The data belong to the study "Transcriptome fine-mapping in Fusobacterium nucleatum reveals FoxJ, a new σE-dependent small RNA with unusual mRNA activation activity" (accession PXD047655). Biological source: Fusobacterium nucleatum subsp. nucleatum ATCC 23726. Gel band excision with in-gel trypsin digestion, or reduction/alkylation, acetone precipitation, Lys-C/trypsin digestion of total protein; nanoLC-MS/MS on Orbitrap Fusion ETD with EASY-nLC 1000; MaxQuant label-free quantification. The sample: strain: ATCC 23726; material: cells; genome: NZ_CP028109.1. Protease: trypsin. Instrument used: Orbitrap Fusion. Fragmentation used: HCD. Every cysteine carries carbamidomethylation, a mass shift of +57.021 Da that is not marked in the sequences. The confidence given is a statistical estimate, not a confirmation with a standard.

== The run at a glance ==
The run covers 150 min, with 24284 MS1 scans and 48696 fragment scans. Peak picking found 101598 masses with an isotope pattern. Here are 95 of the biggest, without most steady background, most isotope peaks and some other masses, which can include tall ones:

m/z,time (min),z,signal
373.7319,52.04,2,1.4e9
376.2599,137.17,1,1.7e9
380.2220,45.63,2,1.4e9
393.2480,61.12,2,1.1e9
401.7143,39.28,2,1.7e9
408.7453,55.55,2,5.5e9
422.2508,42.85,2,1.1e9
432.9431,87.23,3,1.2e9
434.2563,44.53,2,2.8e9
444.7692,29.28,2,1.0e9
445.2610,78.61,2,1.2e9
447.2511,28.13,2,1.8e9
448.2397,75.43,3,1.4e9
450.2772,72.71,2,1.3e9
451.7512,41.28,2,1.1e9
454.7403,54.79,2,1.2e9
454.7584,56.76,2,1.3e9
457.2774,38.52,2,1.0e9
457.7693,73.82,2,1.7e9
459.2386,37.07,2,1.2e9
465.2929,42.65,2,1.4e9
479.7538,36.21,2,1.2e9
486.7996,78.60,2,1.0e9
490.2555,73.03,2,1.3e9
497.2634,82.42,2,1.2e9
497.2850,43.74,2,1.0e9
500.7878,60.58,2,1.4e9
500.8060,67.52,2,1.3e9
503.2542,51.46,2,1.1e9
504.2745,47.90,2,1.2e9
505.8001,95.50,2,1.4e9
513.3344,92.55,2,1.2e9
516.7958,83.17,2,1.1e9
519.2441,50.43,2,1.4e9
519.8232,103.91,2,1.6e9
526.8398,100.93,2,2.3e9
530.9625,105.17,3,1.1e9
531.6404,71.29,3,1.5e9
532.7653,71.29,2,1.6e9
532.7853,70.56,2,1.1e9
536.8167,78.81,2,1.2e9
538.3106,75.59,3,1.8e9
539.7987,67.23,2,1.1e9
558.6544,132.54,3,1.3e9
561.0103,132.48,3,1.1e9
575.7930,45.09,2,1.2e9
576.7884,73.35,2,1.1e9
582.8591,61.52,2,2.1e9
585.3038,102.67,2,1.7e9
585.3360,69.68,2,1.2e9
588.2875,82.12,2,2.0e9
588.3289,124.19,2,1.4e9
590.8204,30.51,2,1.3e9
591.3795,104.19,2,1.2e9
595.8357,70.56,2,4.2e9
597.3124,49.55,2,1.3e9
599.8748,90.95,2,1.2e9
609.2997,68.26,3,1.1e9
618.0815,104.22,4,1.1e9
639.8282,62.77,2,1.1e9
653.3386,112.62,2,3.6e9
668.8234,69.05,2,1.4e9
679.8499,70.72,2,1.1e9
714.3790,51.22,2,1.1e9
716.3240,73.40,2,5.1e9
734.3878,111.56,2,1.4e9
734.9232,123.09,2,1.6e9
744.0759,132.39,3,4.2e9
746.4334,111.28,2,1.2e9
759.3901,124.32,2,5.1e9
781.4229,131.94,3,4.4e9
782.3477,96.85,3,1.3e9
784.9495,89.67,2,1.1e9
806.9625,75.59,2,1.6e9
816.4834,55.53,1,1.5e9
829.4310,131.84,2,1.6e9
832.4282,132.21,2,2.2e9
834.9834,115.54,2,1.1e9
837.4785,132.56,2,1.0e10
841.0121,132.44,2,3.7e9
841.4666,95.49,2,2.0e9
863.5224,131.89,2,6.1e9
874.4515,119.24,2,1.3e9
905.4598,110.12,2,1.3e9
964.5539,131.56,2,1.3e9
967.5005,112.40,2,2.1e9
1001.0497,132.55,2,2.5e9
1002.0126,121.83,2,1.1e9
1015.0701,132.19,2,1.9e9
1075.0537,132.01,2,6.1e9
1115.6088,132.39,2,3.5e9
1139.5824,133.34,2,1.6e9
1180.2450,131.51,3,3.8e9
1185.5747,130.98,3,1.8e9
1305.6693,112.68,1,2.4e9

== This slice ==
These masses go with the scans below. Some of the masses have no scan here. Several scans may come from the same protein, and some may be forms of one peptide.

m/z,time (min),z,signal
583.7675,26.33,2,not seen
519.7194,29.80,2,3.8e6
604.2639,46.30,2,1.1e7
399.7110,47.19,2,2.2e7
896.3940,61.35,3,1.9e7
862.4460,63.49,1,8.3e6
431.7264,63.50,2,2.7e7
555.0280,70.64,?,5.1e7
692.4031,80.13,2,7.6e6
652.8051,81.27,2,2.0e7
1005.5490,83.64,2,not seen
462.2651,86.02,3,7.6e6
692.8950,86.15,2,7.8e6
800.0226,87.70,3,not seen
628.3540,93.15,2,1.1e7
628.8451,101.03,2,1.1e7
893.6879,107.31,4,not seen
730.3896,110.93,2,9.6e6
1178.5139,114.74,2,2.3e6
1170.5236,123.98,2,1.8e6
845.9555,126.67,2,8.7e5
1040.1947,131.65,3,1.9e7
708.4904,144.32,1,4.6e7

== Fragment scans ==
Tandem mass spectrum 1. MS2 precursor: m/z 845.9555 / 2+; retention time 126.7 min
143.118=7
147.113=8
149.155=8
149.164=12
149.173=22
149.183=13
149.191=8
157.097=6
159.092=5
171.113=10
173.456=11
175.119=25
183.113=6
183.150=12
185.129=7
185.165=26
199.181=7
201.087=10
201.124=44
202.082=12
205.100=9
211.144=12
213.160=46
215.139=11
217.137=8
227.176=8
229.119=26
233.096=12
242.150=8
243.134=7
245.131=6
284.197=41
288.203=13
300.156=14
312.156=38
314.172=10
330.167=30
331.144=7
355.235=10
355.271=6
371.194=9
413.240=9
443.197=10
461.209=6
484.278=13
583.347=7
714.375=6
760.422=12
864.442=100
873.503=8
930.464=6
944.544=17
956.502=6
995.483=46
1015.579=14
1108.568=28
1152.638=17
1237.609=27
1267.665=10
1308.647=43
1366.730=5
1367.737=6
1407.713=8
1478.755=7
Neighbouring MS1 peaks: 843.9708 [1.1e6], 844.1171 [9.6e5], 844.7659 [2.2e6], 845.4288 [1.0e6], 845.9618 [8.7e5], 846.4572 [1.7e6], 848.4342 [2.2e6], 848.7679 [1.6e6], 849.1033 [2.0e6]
Leading candidate: VLAVAELMPFSGGLMR
Probability correct: 99%
Protein: Pyridine nucleotide-disulfide oxidoreductase (HMPREF0397_0780, D5RC45)
Marked peaks: 864.442 (y8) | 213.160 (b2) | 995.483 (y9) | 1308.647 (y12) | 284.197 (b3) | 1108.568 (y10) | 1237.609 (y11) | 185.165 (a2) | 175.119 (y1) | 300.156 (internal VAE) | 202.082 (internal SGG) | 215.139 (internal EL-CO) | 171.113 (internal AV) | 314.172 (internal AEL) | 201.087 (internal AE) | 355.235 (internal LAVA) | 413.240 (internal VAEL) | 371.194 (internal AVAE) | 1407.713 (y13) | 242.150 (internal AVA) | 217.137 (internal LM-CO) | 243.134 (internal EL) | 1478.755 (y14) | 583.347 (b6) | 185.129 (internal LA) | 143.118 (internal AV-CO) | 245.131 (internal LM) | 1367.737 (b14-H2O)

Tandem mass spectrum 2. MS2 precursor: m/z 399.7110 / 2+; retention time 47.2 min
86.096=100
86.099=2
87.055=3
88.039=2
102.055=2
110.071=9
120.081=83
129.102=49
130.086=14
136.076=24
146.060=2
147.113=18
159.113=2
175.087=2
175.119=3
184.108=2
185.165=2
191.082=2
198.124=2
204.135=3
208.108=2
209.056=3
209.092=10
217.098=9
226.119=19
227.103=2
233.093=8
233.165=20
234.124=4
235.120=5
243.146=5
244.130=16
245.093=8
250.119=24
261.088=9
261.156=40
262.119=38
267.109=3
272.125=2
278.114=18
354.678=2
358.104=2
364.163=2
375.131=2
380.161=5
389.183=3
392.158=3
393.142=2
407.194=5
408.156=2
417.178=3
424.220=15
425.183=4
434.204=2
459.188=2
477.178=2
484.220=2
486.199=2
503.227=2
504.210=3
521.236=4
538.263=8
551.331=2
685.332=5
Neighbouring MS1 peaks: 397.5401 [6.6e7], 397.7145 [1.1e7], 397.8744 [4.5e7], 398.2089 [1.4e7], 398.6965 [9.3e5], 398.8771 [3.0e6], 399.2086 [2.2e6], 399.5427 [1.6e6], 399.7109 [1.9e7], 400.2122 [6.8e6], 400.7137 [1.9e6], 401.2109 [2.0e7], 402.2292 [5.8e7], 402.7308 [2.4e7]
Leading candidate: YFLNGGK
Probability correct: 70%
Protein: MORN repeat protein (HMPREF0397_1485, D5RE50), if the peptide is right
Marked peaks: 86.096 (imm L/I) | 120.081 (imm F) | 129.102 (y1-H2O) | 261.156 (y3) | 136.076 (imm Y) | 147.113 (y1) | 244.130 (y3-NH3) | 424.220 (b3) | 130.086 (y1-NH3) | 538.263 (b4) | 243.146 (y3-H2O) | 521.236 (b4-NH3) | 87.055 (imm N) | 204.135 (y2)

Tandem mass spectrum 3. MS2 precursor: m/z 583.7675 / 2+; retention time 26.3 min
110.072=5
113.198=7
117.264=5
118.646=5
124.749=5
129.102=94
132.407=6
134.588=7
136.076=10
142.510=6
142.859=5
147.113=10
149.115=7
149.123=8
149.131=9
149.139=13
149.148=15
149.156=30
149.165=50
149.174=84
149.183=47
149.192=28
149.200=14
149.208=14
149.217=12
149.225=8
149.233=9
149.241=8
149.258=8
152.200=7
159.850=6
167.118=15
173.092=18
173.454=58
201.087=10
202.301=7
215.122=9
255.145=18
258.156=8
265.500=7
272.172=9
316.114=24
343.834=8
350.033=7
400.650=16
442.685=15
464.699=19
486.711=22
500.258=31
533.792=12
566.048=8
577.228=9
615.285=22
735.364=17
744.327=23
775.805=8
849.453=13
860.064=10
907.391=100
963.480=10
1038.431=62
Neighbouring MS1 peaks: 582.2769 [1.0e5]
Leading candidate: KMYEDNNPR
Probability correct: 99%
Protein: Enhanced serine sensitivity protein SseB (HMPREF0397_0422, D5RB37)
Marked peaks: 907.391 (y7) | 1038.431 (y8) | 500.258 (y4) | 744.327 (y6) | 615.285 (y5) | 255.145 (y2-NH3) | 136.076 (imm Y) | 272.172 (y2)

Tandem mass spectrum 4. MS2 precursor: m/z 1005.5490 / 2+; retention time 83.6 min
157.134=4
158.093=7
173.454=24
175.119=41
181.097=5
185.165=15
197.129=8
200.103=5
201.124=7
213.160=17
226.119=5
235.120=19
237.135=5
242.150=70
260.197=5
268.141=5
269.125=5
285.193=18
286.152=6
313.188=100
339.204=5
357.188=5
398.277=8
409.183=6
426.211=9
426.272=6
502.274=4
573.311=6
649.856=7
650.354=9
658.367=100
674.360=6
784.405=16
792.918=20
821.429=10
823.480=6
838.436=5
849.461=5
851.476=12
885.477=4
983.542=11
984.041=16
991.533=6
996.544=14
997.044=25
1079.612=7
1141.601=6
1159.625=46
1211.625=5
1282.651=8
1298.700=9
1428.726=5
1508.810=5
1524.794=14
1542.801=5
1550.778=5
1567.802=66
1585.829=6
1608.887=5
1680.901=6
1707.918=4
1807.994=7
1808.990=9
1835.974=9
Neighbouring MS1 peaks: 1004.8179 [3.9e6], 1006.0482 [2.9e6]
Leading candidate: GAIAIPGDRPAGIFTAGAAQR
Probability correct: 99%
Protein: Pyridine nucleotide-disulfide oxidoreductase (HMPREF0397_0780, D5RC45)
Marked peaks: 313.188 (b4) | 658.367 (y13^2) | 242.150 (b3) | 1567.802 (y16-NH3) | 1159.625 (y12) | 175.119 (y1) | 997.044 (parent-NH3^2) | 792.918 (y16^2) | 285.193 (a4) | 784.405 (y16-NH3^2) | 996.544 (parent-H2O^2) | 851.476 (b9) | 821.429 (y8) | 426.211 (internal PGDR) | 1298.700 (y13-NH3) | 650.354 (y13-NH3^2 M+1) | 1808.990 (a20 M+1) | 1835.974 (b20) | 398.277 (a5) | 649.856 (y13-NH3^2) | 1807.994 (a20) | 158.093 (y1-NH3) | 823.480 (a9) | 573.311 (y6) | 426.272 (b5) | 674.360 (y7) | 286.152 (y2-NH3) | 991.533 (y10) | 200.103 (internal AQ) | 849.461 (y17^2) | 357.188 (y3-NH3) | 226.119 (internal PAG) | 339.204 (internal AIPG) | 502.274 (y5) | 1707.918 (b19)

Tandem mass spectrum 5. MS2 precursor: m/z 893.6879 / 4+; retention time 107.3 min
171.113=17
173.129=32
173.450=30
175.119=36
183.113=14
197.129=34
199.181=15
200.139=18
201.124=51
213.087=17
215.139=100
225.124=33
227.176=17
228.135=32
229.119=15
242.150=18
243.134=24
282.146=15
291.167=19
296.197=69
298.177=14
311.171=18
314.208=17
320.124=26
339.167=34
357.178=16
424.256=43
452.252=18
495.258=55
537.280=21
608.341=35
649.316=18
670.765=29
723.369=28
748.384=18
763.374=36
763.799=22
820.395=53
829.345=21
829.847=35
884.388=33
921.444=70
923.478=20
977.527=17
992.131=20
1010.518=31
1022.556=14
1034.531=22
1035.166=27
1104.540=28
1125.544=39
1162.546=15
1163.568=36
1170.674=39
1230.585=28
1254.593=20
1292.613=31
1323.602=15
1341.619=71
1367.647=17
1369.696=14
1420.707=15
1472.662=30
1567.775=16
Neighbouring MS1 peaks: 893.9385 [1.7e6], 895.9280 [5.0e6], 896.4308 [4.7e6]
Leading candidate: ELGGILQQCIHN[Deamidated]GFGLHEFKEELTGPEYAQR
Probability correct: 85%
Protein: Pyridine nucleotide-disulfide oxidoreductase (HMPREF0397_0780, D5RC45)
Marked peaks: 215.139 (a2) | 921.444 (y8) | 820.395 (y7) | 763.374 (y6) | 1163.568 (y10) | 175.119 (y1) | 339.167 (b4-H2O) | 225.124 (b2-H2O) | 228.135 (internal LGG) | 1292.613 (y11) | 1230.585 (y21^2) | 1104.540 (y19^2) | 320.124 (internal N[Deamidated]GF) | 243.134 (b2) | 1034.531 (y9) | 537.280 (y4) | 452.252 (b5-H2O) | 1567.775 (y13) | 357.178 (b4) | 282.146 (b3-H2O) | 1420.707 (y12)

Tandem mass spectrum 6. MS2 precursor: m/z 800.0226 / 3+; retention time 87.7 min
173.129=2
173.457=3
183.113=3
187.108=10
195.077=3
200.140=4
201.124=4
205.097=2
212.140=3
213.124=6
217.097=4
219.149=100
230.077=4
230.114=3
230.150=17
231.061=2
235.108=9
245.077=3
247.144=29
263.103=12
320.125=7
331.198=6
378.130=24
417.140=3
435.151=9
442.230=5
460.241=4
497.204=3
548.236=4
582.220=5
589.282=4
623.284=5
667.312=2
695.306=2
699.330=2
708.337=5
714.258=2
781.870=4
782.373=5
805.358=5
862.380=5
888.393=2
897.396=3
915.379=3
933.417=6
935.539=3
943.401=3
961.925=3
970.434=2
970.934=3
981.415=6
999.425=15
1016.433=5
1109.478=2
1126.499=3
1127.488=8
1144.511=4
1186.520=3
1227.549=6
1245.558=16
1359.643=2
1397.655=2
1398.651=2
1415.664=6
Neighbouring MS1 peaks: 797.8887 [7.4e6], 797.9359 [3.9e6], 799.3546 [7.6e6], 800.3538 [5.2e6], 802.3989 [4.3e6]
Leading candidate: not identified

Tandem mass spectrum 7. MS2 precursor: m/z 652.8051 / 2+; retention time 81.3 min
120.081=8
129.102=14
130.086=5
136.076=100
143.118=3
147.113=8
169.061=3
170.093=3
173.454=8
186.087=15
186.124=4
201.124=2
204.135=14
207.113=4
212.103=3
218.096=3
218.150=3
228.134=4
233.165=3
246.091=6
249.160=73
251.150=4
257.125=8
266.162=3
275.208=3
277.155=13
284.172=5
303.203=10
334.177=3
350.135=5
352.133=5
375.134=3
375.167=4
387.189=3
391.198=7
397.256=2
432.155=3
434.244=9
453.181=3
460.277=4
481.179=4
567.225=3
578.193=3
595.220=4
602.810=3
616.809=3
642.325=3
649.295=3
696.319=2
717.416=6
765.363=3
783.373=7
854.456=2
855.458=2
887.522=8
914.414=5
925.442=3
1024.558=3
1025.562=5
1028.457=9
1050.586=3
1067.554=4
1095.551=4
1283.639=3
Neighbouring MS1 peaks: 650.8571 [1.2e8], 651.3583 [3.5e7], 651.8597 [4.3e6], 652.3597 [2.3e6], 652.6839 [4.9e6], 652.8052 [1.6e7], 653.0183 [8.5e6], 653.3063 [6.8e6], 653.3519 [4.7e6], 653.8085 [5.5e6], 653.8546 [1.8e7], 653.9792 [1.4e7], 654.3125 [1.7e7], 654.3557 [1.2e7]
Leading candidate: YINMEGYMVGK
Probability correct: 99%
Protein: Pyridine nucleotide-disulfide oxidoreductase (HMPREF0397_0780, D5RC45)
Marked peaks: 136.076 (imm Y) | 249.160 (a2) | 204.135 (y2) | 129.102 (y1-H2O) | 277.155 (b2) | 303.203 (y3) | 1028.457 (y9) | 434.244 (y4) | 147.113 (y1) | 391.198 (b3) | 783.373 (y7) | 246.091 (internal NM) | 350.135 (internal EGY) | 352.133 (internal GYM) | 914.414 (y8) | 130.086 (y1-NH3) | 481.179 (internal MEGY) | 228.134 (internal IN) | 186.124 (y2-H2O) | 375.134 (internal NME) | 218.096 (internal NM-CO) | 765.363 (y7-H2O) | 432.155 (internal NMEG)

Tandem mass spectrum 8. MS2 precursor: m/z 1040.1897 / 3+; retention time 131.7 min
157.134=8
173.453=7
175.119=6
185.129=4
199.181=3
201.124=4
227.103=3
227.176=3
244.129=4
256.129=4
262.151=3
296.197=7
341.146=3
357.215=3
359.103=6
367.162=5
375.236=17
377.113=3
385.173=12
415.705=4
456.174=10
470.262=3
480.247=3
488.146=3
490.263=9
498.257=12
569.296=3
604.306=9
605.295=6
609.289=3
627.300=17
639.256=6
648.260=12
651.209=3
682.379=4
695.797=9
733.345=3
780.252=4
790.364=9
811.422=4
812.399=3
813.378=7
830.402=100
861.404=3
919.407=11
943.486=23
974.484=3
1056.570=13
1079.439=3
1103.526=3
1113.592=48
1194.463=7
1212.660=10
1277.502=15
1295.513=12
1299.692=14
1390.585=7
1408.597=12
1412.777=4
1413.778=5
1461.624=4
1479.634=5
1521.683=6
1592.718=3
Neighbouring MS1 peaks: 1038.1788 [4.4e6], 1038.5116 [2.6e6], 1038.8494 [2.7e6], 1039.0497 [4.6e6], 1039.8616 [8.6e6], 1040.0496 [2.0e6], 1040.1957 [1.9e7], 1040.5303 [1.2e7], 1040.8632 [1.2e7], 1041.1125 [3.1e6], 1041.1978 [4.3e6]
Leading candidate: AIPGTEIEYECDTLLLSVGLIPENDISR via the M+1 peak
Probability correct: 99%
Protein: Pyridine nucleotide-disulfide oxidoreductase (HMPREF0397_0780, D5RC45)
Marked peaks: 830.402 (y7) | 1113.592 (y10) | 943.486 (y8) | 375.236 (y3) | 627.300 (internal PGTEIE) | 1299.692 (y12) | 1056.570 (y9) | 385.173 (internal PGTE) | 498.257 (internal PGTEI) | 456.174 (internal PEND) | 1212.660 (y11) | 490.263 (y4) | 604.306 (y5) | 157.134 (a2) | 813.378 (y7-NH3) | 175.119 (y1) | 359.103 (internal CDT-H2O) | 1479.634 (b13) | 1413.778 (y13 M+1) | 1412.777 (y13) | 1461.624 (b13-H2O) | 256.129 (internal PGT) | 682.379 (b7) | 201.124 (internal LS) | 185.129 (b2) | 415.705 (y7^2) | 244.129 (internal SVG) | 811.422 (b8) | 227.176 (internal LL) | 974.484 (b9) | 357.215 (internal LSVG) | 199.181 (internal LL-CO) | 262.151 (y2) | 341.146 (internal PEN) | 1103.526 (b10) | 569.296 (b6) | 733.345 (y6) | 377.113 (internal CDT) | 227.103 (internal PE) | 1592.718 (b14) | 812.399 (y7-H2O)

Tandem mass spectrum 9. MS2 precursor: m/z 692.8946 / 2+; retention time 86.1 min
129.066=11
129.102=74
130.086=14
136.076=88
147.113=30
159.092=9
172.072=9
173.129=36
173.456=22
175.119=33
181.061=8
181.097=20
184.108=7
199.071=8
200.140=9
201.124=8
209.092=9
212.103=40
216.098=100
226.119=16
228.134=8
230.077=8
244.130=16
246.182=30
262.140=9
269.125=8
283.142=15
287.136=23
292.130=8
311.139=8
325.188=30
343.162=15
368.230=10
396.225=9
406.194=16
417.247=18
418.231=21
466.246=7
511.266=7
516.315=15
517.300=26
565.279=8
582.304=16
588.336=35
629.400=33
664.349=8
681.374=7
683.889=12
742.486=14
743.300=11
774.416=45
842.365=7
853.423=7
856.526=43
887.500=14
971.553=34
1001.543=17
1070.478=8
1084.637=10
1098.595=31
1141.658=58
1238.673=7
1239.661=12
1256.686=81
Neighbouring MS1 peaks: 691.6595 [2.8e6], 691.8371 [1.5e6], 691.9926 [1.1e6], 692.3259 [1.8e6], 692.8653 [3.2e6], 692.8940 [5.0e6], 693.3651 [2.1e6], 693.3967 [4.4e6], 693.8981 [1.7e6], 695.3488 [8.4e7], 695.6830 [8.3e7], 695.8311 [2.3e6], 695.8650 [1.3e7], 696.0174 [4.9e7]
Leading candidate: KN[Deamidated]GIDNILVIER
Probability correct: 99%
Protein: Pyridine nucleotide-disulfide oxidoreductase (HMPREF0397_0780, D5RC45)
Marked peaks: 1256.686 (y11) | 1141.658 (y10) | 856.526 (y7) | 971.553 (y8) | 175.119 (y1) | 629.400 (y5) | 287.136 (y2-NH3) | 417.247 (y3) | 244.130 (b2) | 226.119 (b2-H2O) | 516.315 (y4) | 283.142 (b3-H2O) | 343.162 (internal IDN) | 742.486 (y6) | 683.889 (parent-H2O^2) | 1239.661 (y11-NH3) | 1084.637 (y9) | 396.225 (b4-H2O) | 1238.673 (y11-H2O)

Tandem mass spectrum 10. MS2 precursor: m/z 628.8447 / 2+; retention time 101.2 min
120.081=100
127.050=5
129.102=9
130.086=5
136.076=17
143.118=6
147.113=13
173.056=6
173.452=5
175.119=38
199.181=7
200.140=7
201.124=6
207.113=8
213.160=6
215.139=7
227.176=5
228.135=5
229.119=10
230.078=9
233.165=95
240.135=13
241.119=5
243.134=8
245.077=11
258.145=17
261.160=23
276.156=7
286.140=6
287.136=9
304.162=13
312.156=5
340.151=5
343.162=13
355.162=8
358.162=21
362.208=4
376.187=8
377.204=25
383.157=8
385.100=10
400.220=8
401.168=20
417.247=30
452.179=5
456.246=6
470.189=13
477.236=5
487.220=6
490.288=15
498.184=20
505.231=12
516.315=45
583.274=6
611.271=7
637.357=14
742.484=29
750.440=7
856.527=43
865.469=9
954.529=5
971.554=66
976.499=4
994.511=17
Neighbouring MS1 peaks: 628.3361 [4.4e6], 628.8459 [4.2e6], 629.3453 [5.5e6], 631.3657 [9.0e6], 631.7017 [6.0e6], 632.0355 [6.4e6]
Against scan 9, the neutral mass is about 128.10 Da lighter. The peaks in common include that scan's y1, y3, y4, y6, y7 and y8.
Leading candidate: N[Deamidated]GIDNILVIER
Probability correct: 98%
Protein: Pyridine nucleotide-disulfide oxidoreductase (HMPREF0397_0780, D5RC45)
Marked peaks: 971.554 (y8) | 516.315 (y4) | 856.527 (y7) | 175.119 (y1) | 417.247 (y3) | 742.484 (y6) | 498.184 (b5-NH3) | 401.168 (b4) | 258.145 (a3) | 304.162 (y2) | 343.162 (internal IDN) | 287.136 (y2-NH3) | 383.157 (b4-H2O) | 400.220 (y3-NH3) | 611.271 (b6-NH3) | 173.056 (b2) | 456.246 (internal IDNI) | 286.140 (b3) | 954.529 (y8-NH3)

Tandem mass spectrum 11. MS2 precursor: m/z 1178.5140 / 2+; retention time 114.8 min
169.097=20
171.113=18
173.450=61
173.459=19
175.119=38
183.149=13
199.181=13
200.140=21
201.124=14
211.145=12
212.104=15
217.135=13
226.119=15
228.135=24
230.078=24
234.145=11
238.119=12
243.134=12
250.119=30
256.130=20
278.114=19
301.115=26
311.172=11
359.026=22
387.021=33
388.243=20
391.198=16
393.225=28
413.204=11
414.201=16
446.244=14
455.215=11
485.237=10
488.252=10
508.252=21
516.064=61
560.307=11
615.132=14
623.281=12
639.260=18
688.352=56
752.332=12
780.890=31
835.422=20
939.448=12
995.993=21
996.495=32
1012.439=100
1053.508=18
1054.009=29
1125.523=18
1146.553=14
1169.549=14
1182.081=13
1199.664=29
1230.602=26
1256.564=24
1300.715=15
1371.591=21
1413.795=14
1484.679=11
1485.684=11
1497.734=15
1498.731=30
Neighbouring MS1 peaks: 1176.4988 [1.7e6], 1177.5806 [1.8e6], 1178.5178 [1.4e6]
Leading candidate: NYLGNM[Oxidation]YLDMLPYEDDFAR
Probability correct: 99%
Protein: Enhanced serine sensitivity protein SseB (HMPREF0397_0422, D5RB37)
Marked peaks: 1012.439 (y8) | 175.119 (y1) | 250.119 (a2) | 393.225 (y3) | 1256.564 (y10) | 1371.591 (y11) | 508.252 (y4) | 278.114 (b2) | 1125.523 (y9) | 391.198 (b3) | 623.281 (y5) | 1485.684 (y12 M+1) | 1484.679 (y12)

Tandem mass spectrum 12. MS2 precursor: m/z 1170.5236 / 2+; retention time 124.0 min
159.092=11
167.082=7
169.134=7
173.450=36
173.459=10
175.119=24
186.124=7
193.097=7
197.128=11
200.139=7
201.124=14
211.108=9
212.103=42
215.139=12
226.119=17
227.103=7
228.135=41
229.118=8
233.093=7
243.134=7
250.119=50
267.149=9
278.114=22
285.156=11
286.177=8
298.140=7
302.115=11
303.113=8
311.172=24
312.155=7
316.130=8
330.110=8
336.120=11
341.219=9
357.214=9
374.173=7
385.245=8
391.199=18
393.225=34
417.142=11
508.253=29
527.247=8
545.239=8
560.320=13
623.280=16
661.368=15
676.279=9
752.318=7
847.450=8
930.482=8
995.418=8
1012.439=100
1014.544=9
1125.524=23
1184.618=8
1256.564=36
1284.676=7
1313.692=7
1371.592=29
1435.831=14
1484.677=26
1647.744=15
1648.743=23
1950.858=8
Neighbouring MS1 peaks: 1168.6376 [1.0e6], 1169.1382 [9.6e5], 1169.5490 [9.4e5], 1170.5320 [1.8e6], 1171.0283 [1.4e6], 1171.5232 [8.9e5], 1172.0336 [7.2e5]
Against scan 11, this peptide measures about 15.98 Da lighter. Recurring here: scan 11's y3, y4, y5, y8, y9, y10, y11 and y12.
Leading candidate: NYLGNMYLDMLPYEDDFAR
Probability correct: 99%
Protein: Enhanced serine sensitivity protein SseB (HMPREF0397_0422, D5RB37)
Marked peaks: 1012.439 (y8) | 250.119 (a2) | 1256.564 (y10) | 393.225 (y3) | 1371.592 (y11) | 508.253 (y4) | 1484.677 (y12) | 175.119 (y1) | 1648.743 (y13 M+1) | 1125.524 (y9) | 278.114 (b2) | 391.199 (b3) | 623.280 (y5) | 1647.744 (y13) | 201.124 (internal LD-CO) | 285.156 (internal LGN) | 676.279 (b6-NH3) | 303.113 (internal GNM) | 229.118 (internal LD) | 995.418 (y8-NH3) | 545.239 (b5-NH3) | 374.173 (b3-NH3) | 752.318 (y6)

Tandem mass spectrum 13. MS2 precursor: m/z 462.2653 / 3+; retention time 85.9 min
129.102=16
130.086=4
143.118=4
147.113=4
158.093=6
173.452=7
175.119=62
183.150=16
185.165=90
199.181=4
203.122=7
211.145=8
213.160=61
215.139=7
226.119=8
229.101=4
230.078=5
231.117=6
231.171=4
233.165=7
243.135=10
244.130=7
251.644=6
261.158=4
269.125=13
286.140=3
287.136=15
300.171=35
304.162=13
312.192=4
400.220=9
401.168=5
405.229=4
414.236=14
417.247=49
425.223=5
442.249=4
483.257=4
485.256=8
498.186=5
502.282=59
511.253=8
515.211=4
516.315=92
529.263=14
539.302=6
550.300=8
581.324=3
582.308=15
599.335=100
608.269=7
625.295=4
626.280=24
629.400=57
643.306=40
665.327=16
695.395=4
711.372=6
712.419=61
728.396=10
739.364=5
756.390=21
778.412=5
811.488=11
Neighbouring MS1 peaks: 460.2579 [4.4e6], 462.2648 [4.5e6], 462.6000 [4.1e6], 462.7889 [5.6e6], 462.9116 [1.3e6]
Leading candidate: RNGIDSILVIER
Probability correct: 90%
Protein: a variant or close relative of Pyridine nucleotide-disulfide oxidoreductase (HMPREF0397_0780, D5RC45)
Marked peaks: 516.315 (y4) | 175.119 (y1) | 629.400 (y5) | 417.247 (y3) | 287.136 (y2-NH3) | 304.162 (y2) | 400.220 (y3-NH3) | 158.093 (y1-NH3) | 286.140 (internal GID)
Further peaks fit a co-eluting peptide: IVLPPMVR, charge 2, m/z 462.79; its peaks: 213.160 (b2) | 405.229 (y3) | 502.282 (y4) | 599.335 (y5) | 712.419 (y6) | 811.488 (y7)

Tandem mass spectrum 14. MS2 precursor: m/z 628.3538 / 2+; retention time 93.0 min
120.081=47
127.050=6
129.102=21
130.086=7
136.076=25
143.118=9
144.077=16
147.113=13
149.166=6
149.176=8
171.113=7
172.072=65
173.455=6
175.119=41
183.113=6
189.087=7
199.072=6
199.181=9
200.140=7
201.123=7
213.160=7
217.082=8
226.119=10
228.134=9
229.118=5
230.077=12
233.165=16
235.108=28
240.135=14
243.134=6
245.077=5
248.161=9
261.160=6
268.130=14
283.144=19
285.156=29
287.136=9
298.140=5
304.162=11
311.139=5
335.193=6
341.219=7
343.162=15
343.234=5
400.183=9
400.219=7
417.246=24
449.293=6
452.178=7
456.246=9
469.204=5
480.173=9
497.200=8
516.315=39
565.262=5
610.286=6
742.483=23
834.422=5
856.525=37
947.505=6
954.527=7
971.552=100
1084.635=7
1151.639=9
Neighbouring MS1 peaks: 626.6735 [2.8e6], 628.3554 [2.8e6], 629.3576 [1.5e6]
Relative to scan 10, the neutral mass is about 0.98 Da lighter. The peaks in common include scan 10's y1, y2, y3, y4, y6, y7 and y8. Moved by the same mass: scan 10's b2 to 172.072, b3 to 285.156, b4 to 400.183.
Leading candidate: NGIDNILVIER
Probability correct: 99%
Protein: Pyridine nucleotide-disulfide oxidoreductase (HMPREF0397_0780, D5RC45)
Marked peaks: 971.552 (y8) | 172.072 (b2) | 175.119 (y1) | 516.315 (y4) | 856.525 (y7) | 285.156 (b3) | 417.246 (y3) | 742.483 (y6) | 144.077 (a2) | 343.162 (internal IDN) | 268.130 (b3-NH3) | 230.077 (internal DN) | 304.162 (y2) | 143.118 (internal GI-CO) | 456.246 (internal IDNI) | 287.136 (y2-NH3) | 228.134 (internal NI) | 400.183 (b4) | 497.200 (b5-NH3) | 1084.635 (y9) | 200.140 (internal NI-CO) | 400.219 (y3-NH3) | 213.160 (internal LV) | 954.527 (y8-NH3) | 341.219 (internal NIL) | 201.123 (internal ID-CO) | 171.113 (internal GI) | 243.134 (internal IE) | 610.286 (b6-NH3) | 229.118 (internal ID)

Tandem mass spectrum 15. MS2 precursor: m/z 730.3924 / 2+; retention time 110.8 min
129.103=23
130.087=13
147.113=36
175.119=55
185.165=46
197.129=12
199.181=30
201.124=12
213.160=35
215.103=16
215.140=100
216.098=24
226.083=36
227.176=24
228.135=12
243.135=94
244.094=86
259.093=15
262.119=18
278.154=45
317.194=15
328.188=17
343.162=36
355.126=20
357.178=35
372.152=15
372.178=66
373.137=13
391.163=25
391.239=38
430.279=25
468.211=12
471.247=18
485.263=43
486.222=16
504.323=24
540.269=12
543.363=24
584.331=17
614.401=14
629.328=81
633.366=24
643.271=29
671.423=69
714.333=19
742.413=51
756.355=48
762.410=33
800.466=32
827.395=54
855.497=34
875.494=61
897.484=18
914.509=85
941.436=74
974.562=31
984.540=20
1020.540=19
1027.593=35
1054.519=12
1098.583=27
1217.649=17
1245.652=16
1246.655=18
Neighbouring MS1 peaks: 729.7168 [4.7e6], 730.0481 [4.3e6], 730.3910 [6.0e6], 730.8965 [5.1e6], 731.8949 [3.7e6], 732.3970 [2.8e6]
Leading candidate: LENEVLEEIIMK
Probability correct: 99%
Protein: Enhanced serine sensitivity protein SseB (HMPREF0397_0422, D5RB37)
Marked peaks: 215.140 (a2) | 243.135 (b2) | 372.178 (internal LEE) | 875.494 (y7) | 278.154 (y2) | 485.263 (internal LEEI) | 391.239 (y3) | 343.162 (internal NEV) | 147.113 (y1) | 357.178 (b3) | 762.410 (y6) | 974.562 (y8) | 633.366 (y5) | 504.323 (y4) | 129.103 (y1-H2O) | 355.126 (internal ENE-H2O) | 471.247 (internal EVLE) | 1217.649 (y10) | 486.222 (b4) | 373.137 (internal ENE) | 130.087 (y1-NH3) | 468.211 (b4-H2O)

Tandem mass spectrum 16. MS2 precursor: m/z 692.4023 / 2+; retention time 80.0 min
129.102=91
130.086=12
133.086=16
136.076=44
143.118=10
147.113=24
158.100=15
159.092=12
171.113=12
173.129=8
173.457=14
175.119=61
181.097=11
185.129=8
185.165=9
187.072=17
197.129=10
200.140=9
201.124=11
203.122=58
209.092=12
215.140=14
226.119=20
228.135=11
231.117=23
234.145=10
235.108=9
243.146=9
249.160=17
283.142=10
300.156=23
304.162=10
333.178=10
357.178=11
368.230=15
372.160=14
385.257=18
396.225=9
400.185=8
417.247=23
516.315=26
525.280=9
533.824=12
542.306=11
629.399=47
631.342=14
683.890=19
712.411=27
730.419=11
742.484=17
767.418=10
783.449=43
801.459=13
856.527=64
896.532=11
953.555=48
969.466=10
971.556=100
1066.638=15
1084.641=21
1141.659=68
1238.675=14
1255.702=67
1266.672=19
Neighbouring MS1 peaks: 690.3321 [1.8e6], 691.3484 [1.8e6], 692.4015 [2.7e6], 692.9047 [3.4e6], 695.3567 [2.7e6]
Relative to scan 9, this peptide measures about 0.98 Da lighter. The peaks in common include scan 9's y3, y4, y5, y6, y7, y8, y9 and y10. Moved by the same mass: scan 9's b2 to 243.146, y11 to 1255.702.
Leading candidate: KNGIDNILVIER
Probability correct: 99%
Protein: Pyridine nucleotide-disulfide oxidoreductase (HMPREF0397_0780, D5RC45)
Marked peaks: 971.556 (y8) | 1141.659 (y10) | 1255.702 (y11) | 856.527 (y7) | 175.119 (y1) | 629.399 (y5) | 516.315 (y4) | 417.247 (y3) | 1084.641 (y9) | 226.119 (b2-NH3) | 683.890 (parent-NH3^2) | 742.484 (y6) | 1066.638 (y9-H2O) | 1238.675 (y11-NH3) | 171.113 (internal GI) | 228.135 (internal NI) | 304.162 (y2) | 143.118 (internal GI-CO) | 283.142 (b3-NH3) | 243.146 (b2) | 200.140 (internal NI-CO) | 396.225 (b4-NH3) | 400.185 (internal NGID)

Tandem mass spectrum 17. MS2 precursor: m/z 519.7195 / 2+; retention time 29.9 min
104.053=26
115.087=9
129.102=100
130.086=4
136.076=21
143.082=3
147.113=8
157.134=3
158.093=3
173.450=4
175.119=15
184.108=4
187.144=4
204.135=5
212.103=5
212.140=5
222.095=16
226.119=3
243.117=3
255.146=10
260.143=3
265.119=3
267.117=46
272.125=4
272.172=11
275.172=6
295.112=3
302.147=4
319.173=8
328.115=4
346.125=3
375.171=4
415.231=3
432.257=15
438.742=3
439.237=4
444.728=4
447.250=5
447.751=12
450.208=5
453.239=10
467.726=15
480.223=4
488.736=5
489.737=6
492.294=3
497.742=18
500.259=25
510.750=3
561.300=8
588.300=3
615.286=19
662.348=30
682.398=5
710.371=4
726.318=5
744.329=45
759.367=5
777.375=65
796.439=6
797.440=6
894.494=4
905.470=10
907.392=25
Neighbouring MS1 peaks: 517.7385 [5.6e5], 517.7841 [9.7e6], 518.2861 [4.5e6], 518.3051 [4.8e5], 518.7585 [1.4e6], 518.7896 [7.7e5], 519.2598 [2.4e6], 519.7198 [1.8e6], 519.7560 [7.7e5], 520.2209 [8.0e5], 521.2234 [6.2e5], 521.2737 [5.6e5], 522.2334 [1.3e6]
Against scan 3, this peptide measures about 128.10 Da lighter. Shared peaks include that scan's y2, y4, y5, y6 and y7.
Leading candidate: MYEDNNPR
Probability correct: 99%
Protein: Enhanced serine sensitivity protein SseB (HMPREF0397_0422, D5RB37)
Marked peaks: 267.117 (a2) | 744.329 (y6) | 104.053 (imm M) | 907.392 (y7) | 500.259 (y4) | 136.076 (imm Y) | 615.286 (y5) | 175.119 (y1) | 272.172 (y2) | 255.146 (y2-NH3) | 726.318 (y6-H2O) | 295.112 (b2) | 158.093 (y1-NH3)

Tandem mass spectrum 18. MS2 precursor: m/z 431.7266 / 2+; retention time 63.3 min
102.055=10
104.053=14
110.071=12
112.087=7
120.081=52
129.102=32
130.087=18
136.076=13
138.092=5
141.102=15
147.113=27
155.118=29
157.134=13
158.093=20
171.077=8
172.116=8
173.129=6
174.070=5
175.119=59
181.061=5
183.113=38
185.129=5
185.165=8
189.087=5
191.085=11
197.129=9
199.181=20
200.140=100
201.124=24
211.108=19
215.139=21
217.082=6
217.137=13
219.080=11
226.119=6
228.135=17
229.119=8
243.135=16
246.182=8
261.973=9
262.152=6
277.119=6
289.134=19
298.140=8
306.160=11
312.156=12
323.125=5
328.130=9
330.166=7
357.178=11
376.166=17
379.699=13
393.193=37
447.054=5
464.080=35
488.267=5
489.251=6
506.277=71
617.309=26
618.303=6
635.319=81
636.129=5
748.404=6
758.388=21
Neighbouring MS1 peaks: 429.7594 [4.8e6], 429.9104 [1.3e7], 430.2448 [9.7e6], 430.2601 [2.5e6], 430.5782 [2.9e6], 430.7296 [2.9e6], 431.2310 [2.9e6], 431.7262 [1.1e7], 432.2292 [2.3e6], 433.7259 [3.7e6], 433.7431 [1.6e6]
Leading candidate: NLELSMR
Probability correct: 99%
Protein: Pyridine nucleotide-disulfide oxidoreductase (HMPREF0397_0780, D5RC45)
Marked peaks: 200.140 (a2) | 635.319 (y5) | 506.277 (y4) | 175.119 (y1) | 183.113 (internal LS-H2O) | 393.193 (y3) | 617.309 (y5-H2O) | 201.124 (internal LS) | 215.139 (internal LE-CO) | 158.093 (y1-NH3) | 289.134 (y2-NH3) | 211.108 (b2-NH3) | 376.166 (y3-NH3) | 228.135 (b2) | 243.135 (internal LE) | 104.053 (imm M) | 312.156 (internal ELS-H2O) | 219.080 (internal SM) | 357.178 (b3) | 191.085 (internal SM-CO) | 306.160 (y2) | 102.055 (imm E) | 330.166 (internal ELS) | 112.087 (imm R-NH3) | 173.129 (internal LS-CO) | 489.251 (y4-NH3) | 748.404 (y6) | 488.267 (y4-H2O)

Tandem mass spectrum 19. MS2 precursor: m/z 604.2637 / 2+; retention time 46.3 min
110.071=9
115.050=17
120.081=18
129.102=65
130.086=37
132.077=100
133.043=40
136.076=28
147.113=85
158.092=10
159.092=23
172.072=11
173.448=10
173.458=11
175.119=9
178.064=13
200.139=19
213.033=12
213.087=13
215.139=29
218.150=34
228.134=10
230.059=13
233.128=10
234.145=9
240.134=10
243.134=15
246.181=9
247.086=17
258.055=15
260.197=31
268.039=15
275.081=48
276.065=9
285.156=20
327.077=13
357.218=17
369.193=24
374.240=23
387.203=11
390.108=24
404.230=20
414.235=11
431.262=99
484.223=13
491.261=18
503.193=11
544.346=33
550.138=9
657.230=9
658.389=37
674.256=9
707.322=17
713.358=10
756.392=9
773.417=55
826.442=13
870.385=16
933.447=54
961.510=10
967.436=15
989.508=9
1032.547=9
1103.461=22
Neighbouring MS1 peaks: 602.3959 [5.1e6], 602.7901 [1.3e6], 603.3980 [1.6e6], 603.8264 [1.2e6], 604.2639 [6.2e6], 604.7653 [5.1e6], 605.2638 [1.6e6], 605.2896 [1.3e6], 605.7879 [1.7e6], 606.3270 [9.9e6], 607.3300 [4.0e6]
Leading candidate: NCCDNLGNIK
Probability correct: 99%
Protein: Enhanced serine sensitivity protein SseB (HMPREF0397_0422, D5RB37)
Marked peaks: 431.262 (y4) | 147.113 (y1) | 129.102 (y1-H2O) | 773.417 (y7) | 933.447 (y8) | 275.081 (b2) | 133.043 (imm C(cam)) | 130.086 (y1-NH3) | 658.389 (y6) | 544.346 (y5) | 260.197 (y2) | 390.108 (internal CDN) | 374.240 (y3) | 285.156 (internal NLG) | 200.139 (internal NL-CO) | 247.086 (a2) | 258.055 (b2-NH3) | 503.193 (internal CDNL) | 172.072 (internal GN) | 414.235 (y4-NH3) | 228.134 (internal NL) | 276.065 (internal CD) | 756.392 (y7-NH3) | 550.138 (b4)

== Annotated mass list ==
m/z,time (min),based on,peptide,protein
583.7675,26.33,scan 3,KMYEDNNPR,Enhanced serine sensitivity protein SseB (D5RB37)
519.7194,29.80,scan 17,MYEDNNPR,Enhanced serine sensitivity protein SseB (D5RB37)
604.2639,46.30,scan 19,NCCDNLGNIK,Enhanced serine sensitivity protein SseB (D5RB37)
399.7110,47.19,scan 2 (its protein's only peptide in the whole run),YFLNGGK (uncertain),"MORN repeat protein (D5RE50), if the peptide is right (rests on one peptide)"
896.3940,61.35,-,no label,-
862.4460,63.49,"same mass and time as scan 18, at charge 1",NLELSMR,Pyridine nucleotide-disulfide oxidoreductase (D5RC45)
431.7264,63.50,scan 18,NLELSMR,Pyridine nucleotide-disulfide oxidoreductase (D5RC45)
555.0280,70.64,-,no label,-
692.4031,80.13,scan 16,KNGIDNILVIER,Pyridine nucleotide-disulfide oxidoreductase (D5RC45)
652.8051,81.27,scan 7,YINMEGYMVGK,Pyridine nucleotide-disulfide oxidoreductase (D5RC45)
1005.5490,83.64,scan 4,GAIAIPGDRPAGIFTAGAAQR,Pyridine nucleotide-disulfide oxidoreductase (D5RC45)
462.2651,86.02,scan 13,RNGIDSILVIER,a variant or close relative of Pyridine nucleotide-disulfide oxidoreductase (D5RC45)
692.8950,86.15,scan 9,KN[Deamidated]GIDNILVIER,Pyridine nucleotide-disulfide oxidoreductase (D5RC45)
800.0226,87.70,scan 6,no label,-
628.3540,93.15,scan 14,NGIDNILVIER,Pyridine nucleotide-disulfide oxidoreductase (D5RC45)
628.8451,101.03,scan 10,N[Deamidated]GIDNILVIER,Pyridine nucleotide-disulfide oxidoreductase (D5RC45)
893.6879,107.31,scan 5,ELGGILQQCIHN[Deamidated]GFGLHEFKEELTGPEYAQR,Pyridine nucleotide-disulfide oxidoreductase (D5RC45)
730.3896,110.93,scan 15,LENEVLEEIIMK,Enhanced serine sensitivity protein SseB (D5RB37)
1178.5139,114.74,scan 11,NYLGNM[Oxidation]YLDMLPYEDDFAR,Enhanced serine sensitivity protein SseB (D5RB37)
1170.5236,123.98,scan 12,NYLGNMYLDMLPYEDDFAR,Enhanced serine sensitivity protein SseB (D5RB37)
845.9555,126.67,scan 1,VLAVAELMPFSGGLMR,Pyridine nucleotide-disulfide oxidoreductase (D5RC45)
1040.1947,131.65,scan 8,AIPGTEIEYECDTLLLSVGLIPENDISR via the M+1 peak,Pyridine nucleotide-disulfide oxidoreductase (D5RC45)
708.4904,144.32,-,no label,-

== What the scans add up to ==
- Scans 1, 4, 5, 7, 8, 9, 10, 13, 14, 16 and 18: 9 peptides of Pyridine nucleotide-disulfide oxidoreductase (HMPREF0397_0780, D5RC45) or of its close relatives.
- Scans 3, 11, 12, 15, 17 and 19: 5 peptides of Enhanced serine sensitivity protein SseB (HMPREF0397_0422, D5RB37). These scans cover residues 19-39, 173-182 and 220-238 of its 252 residues.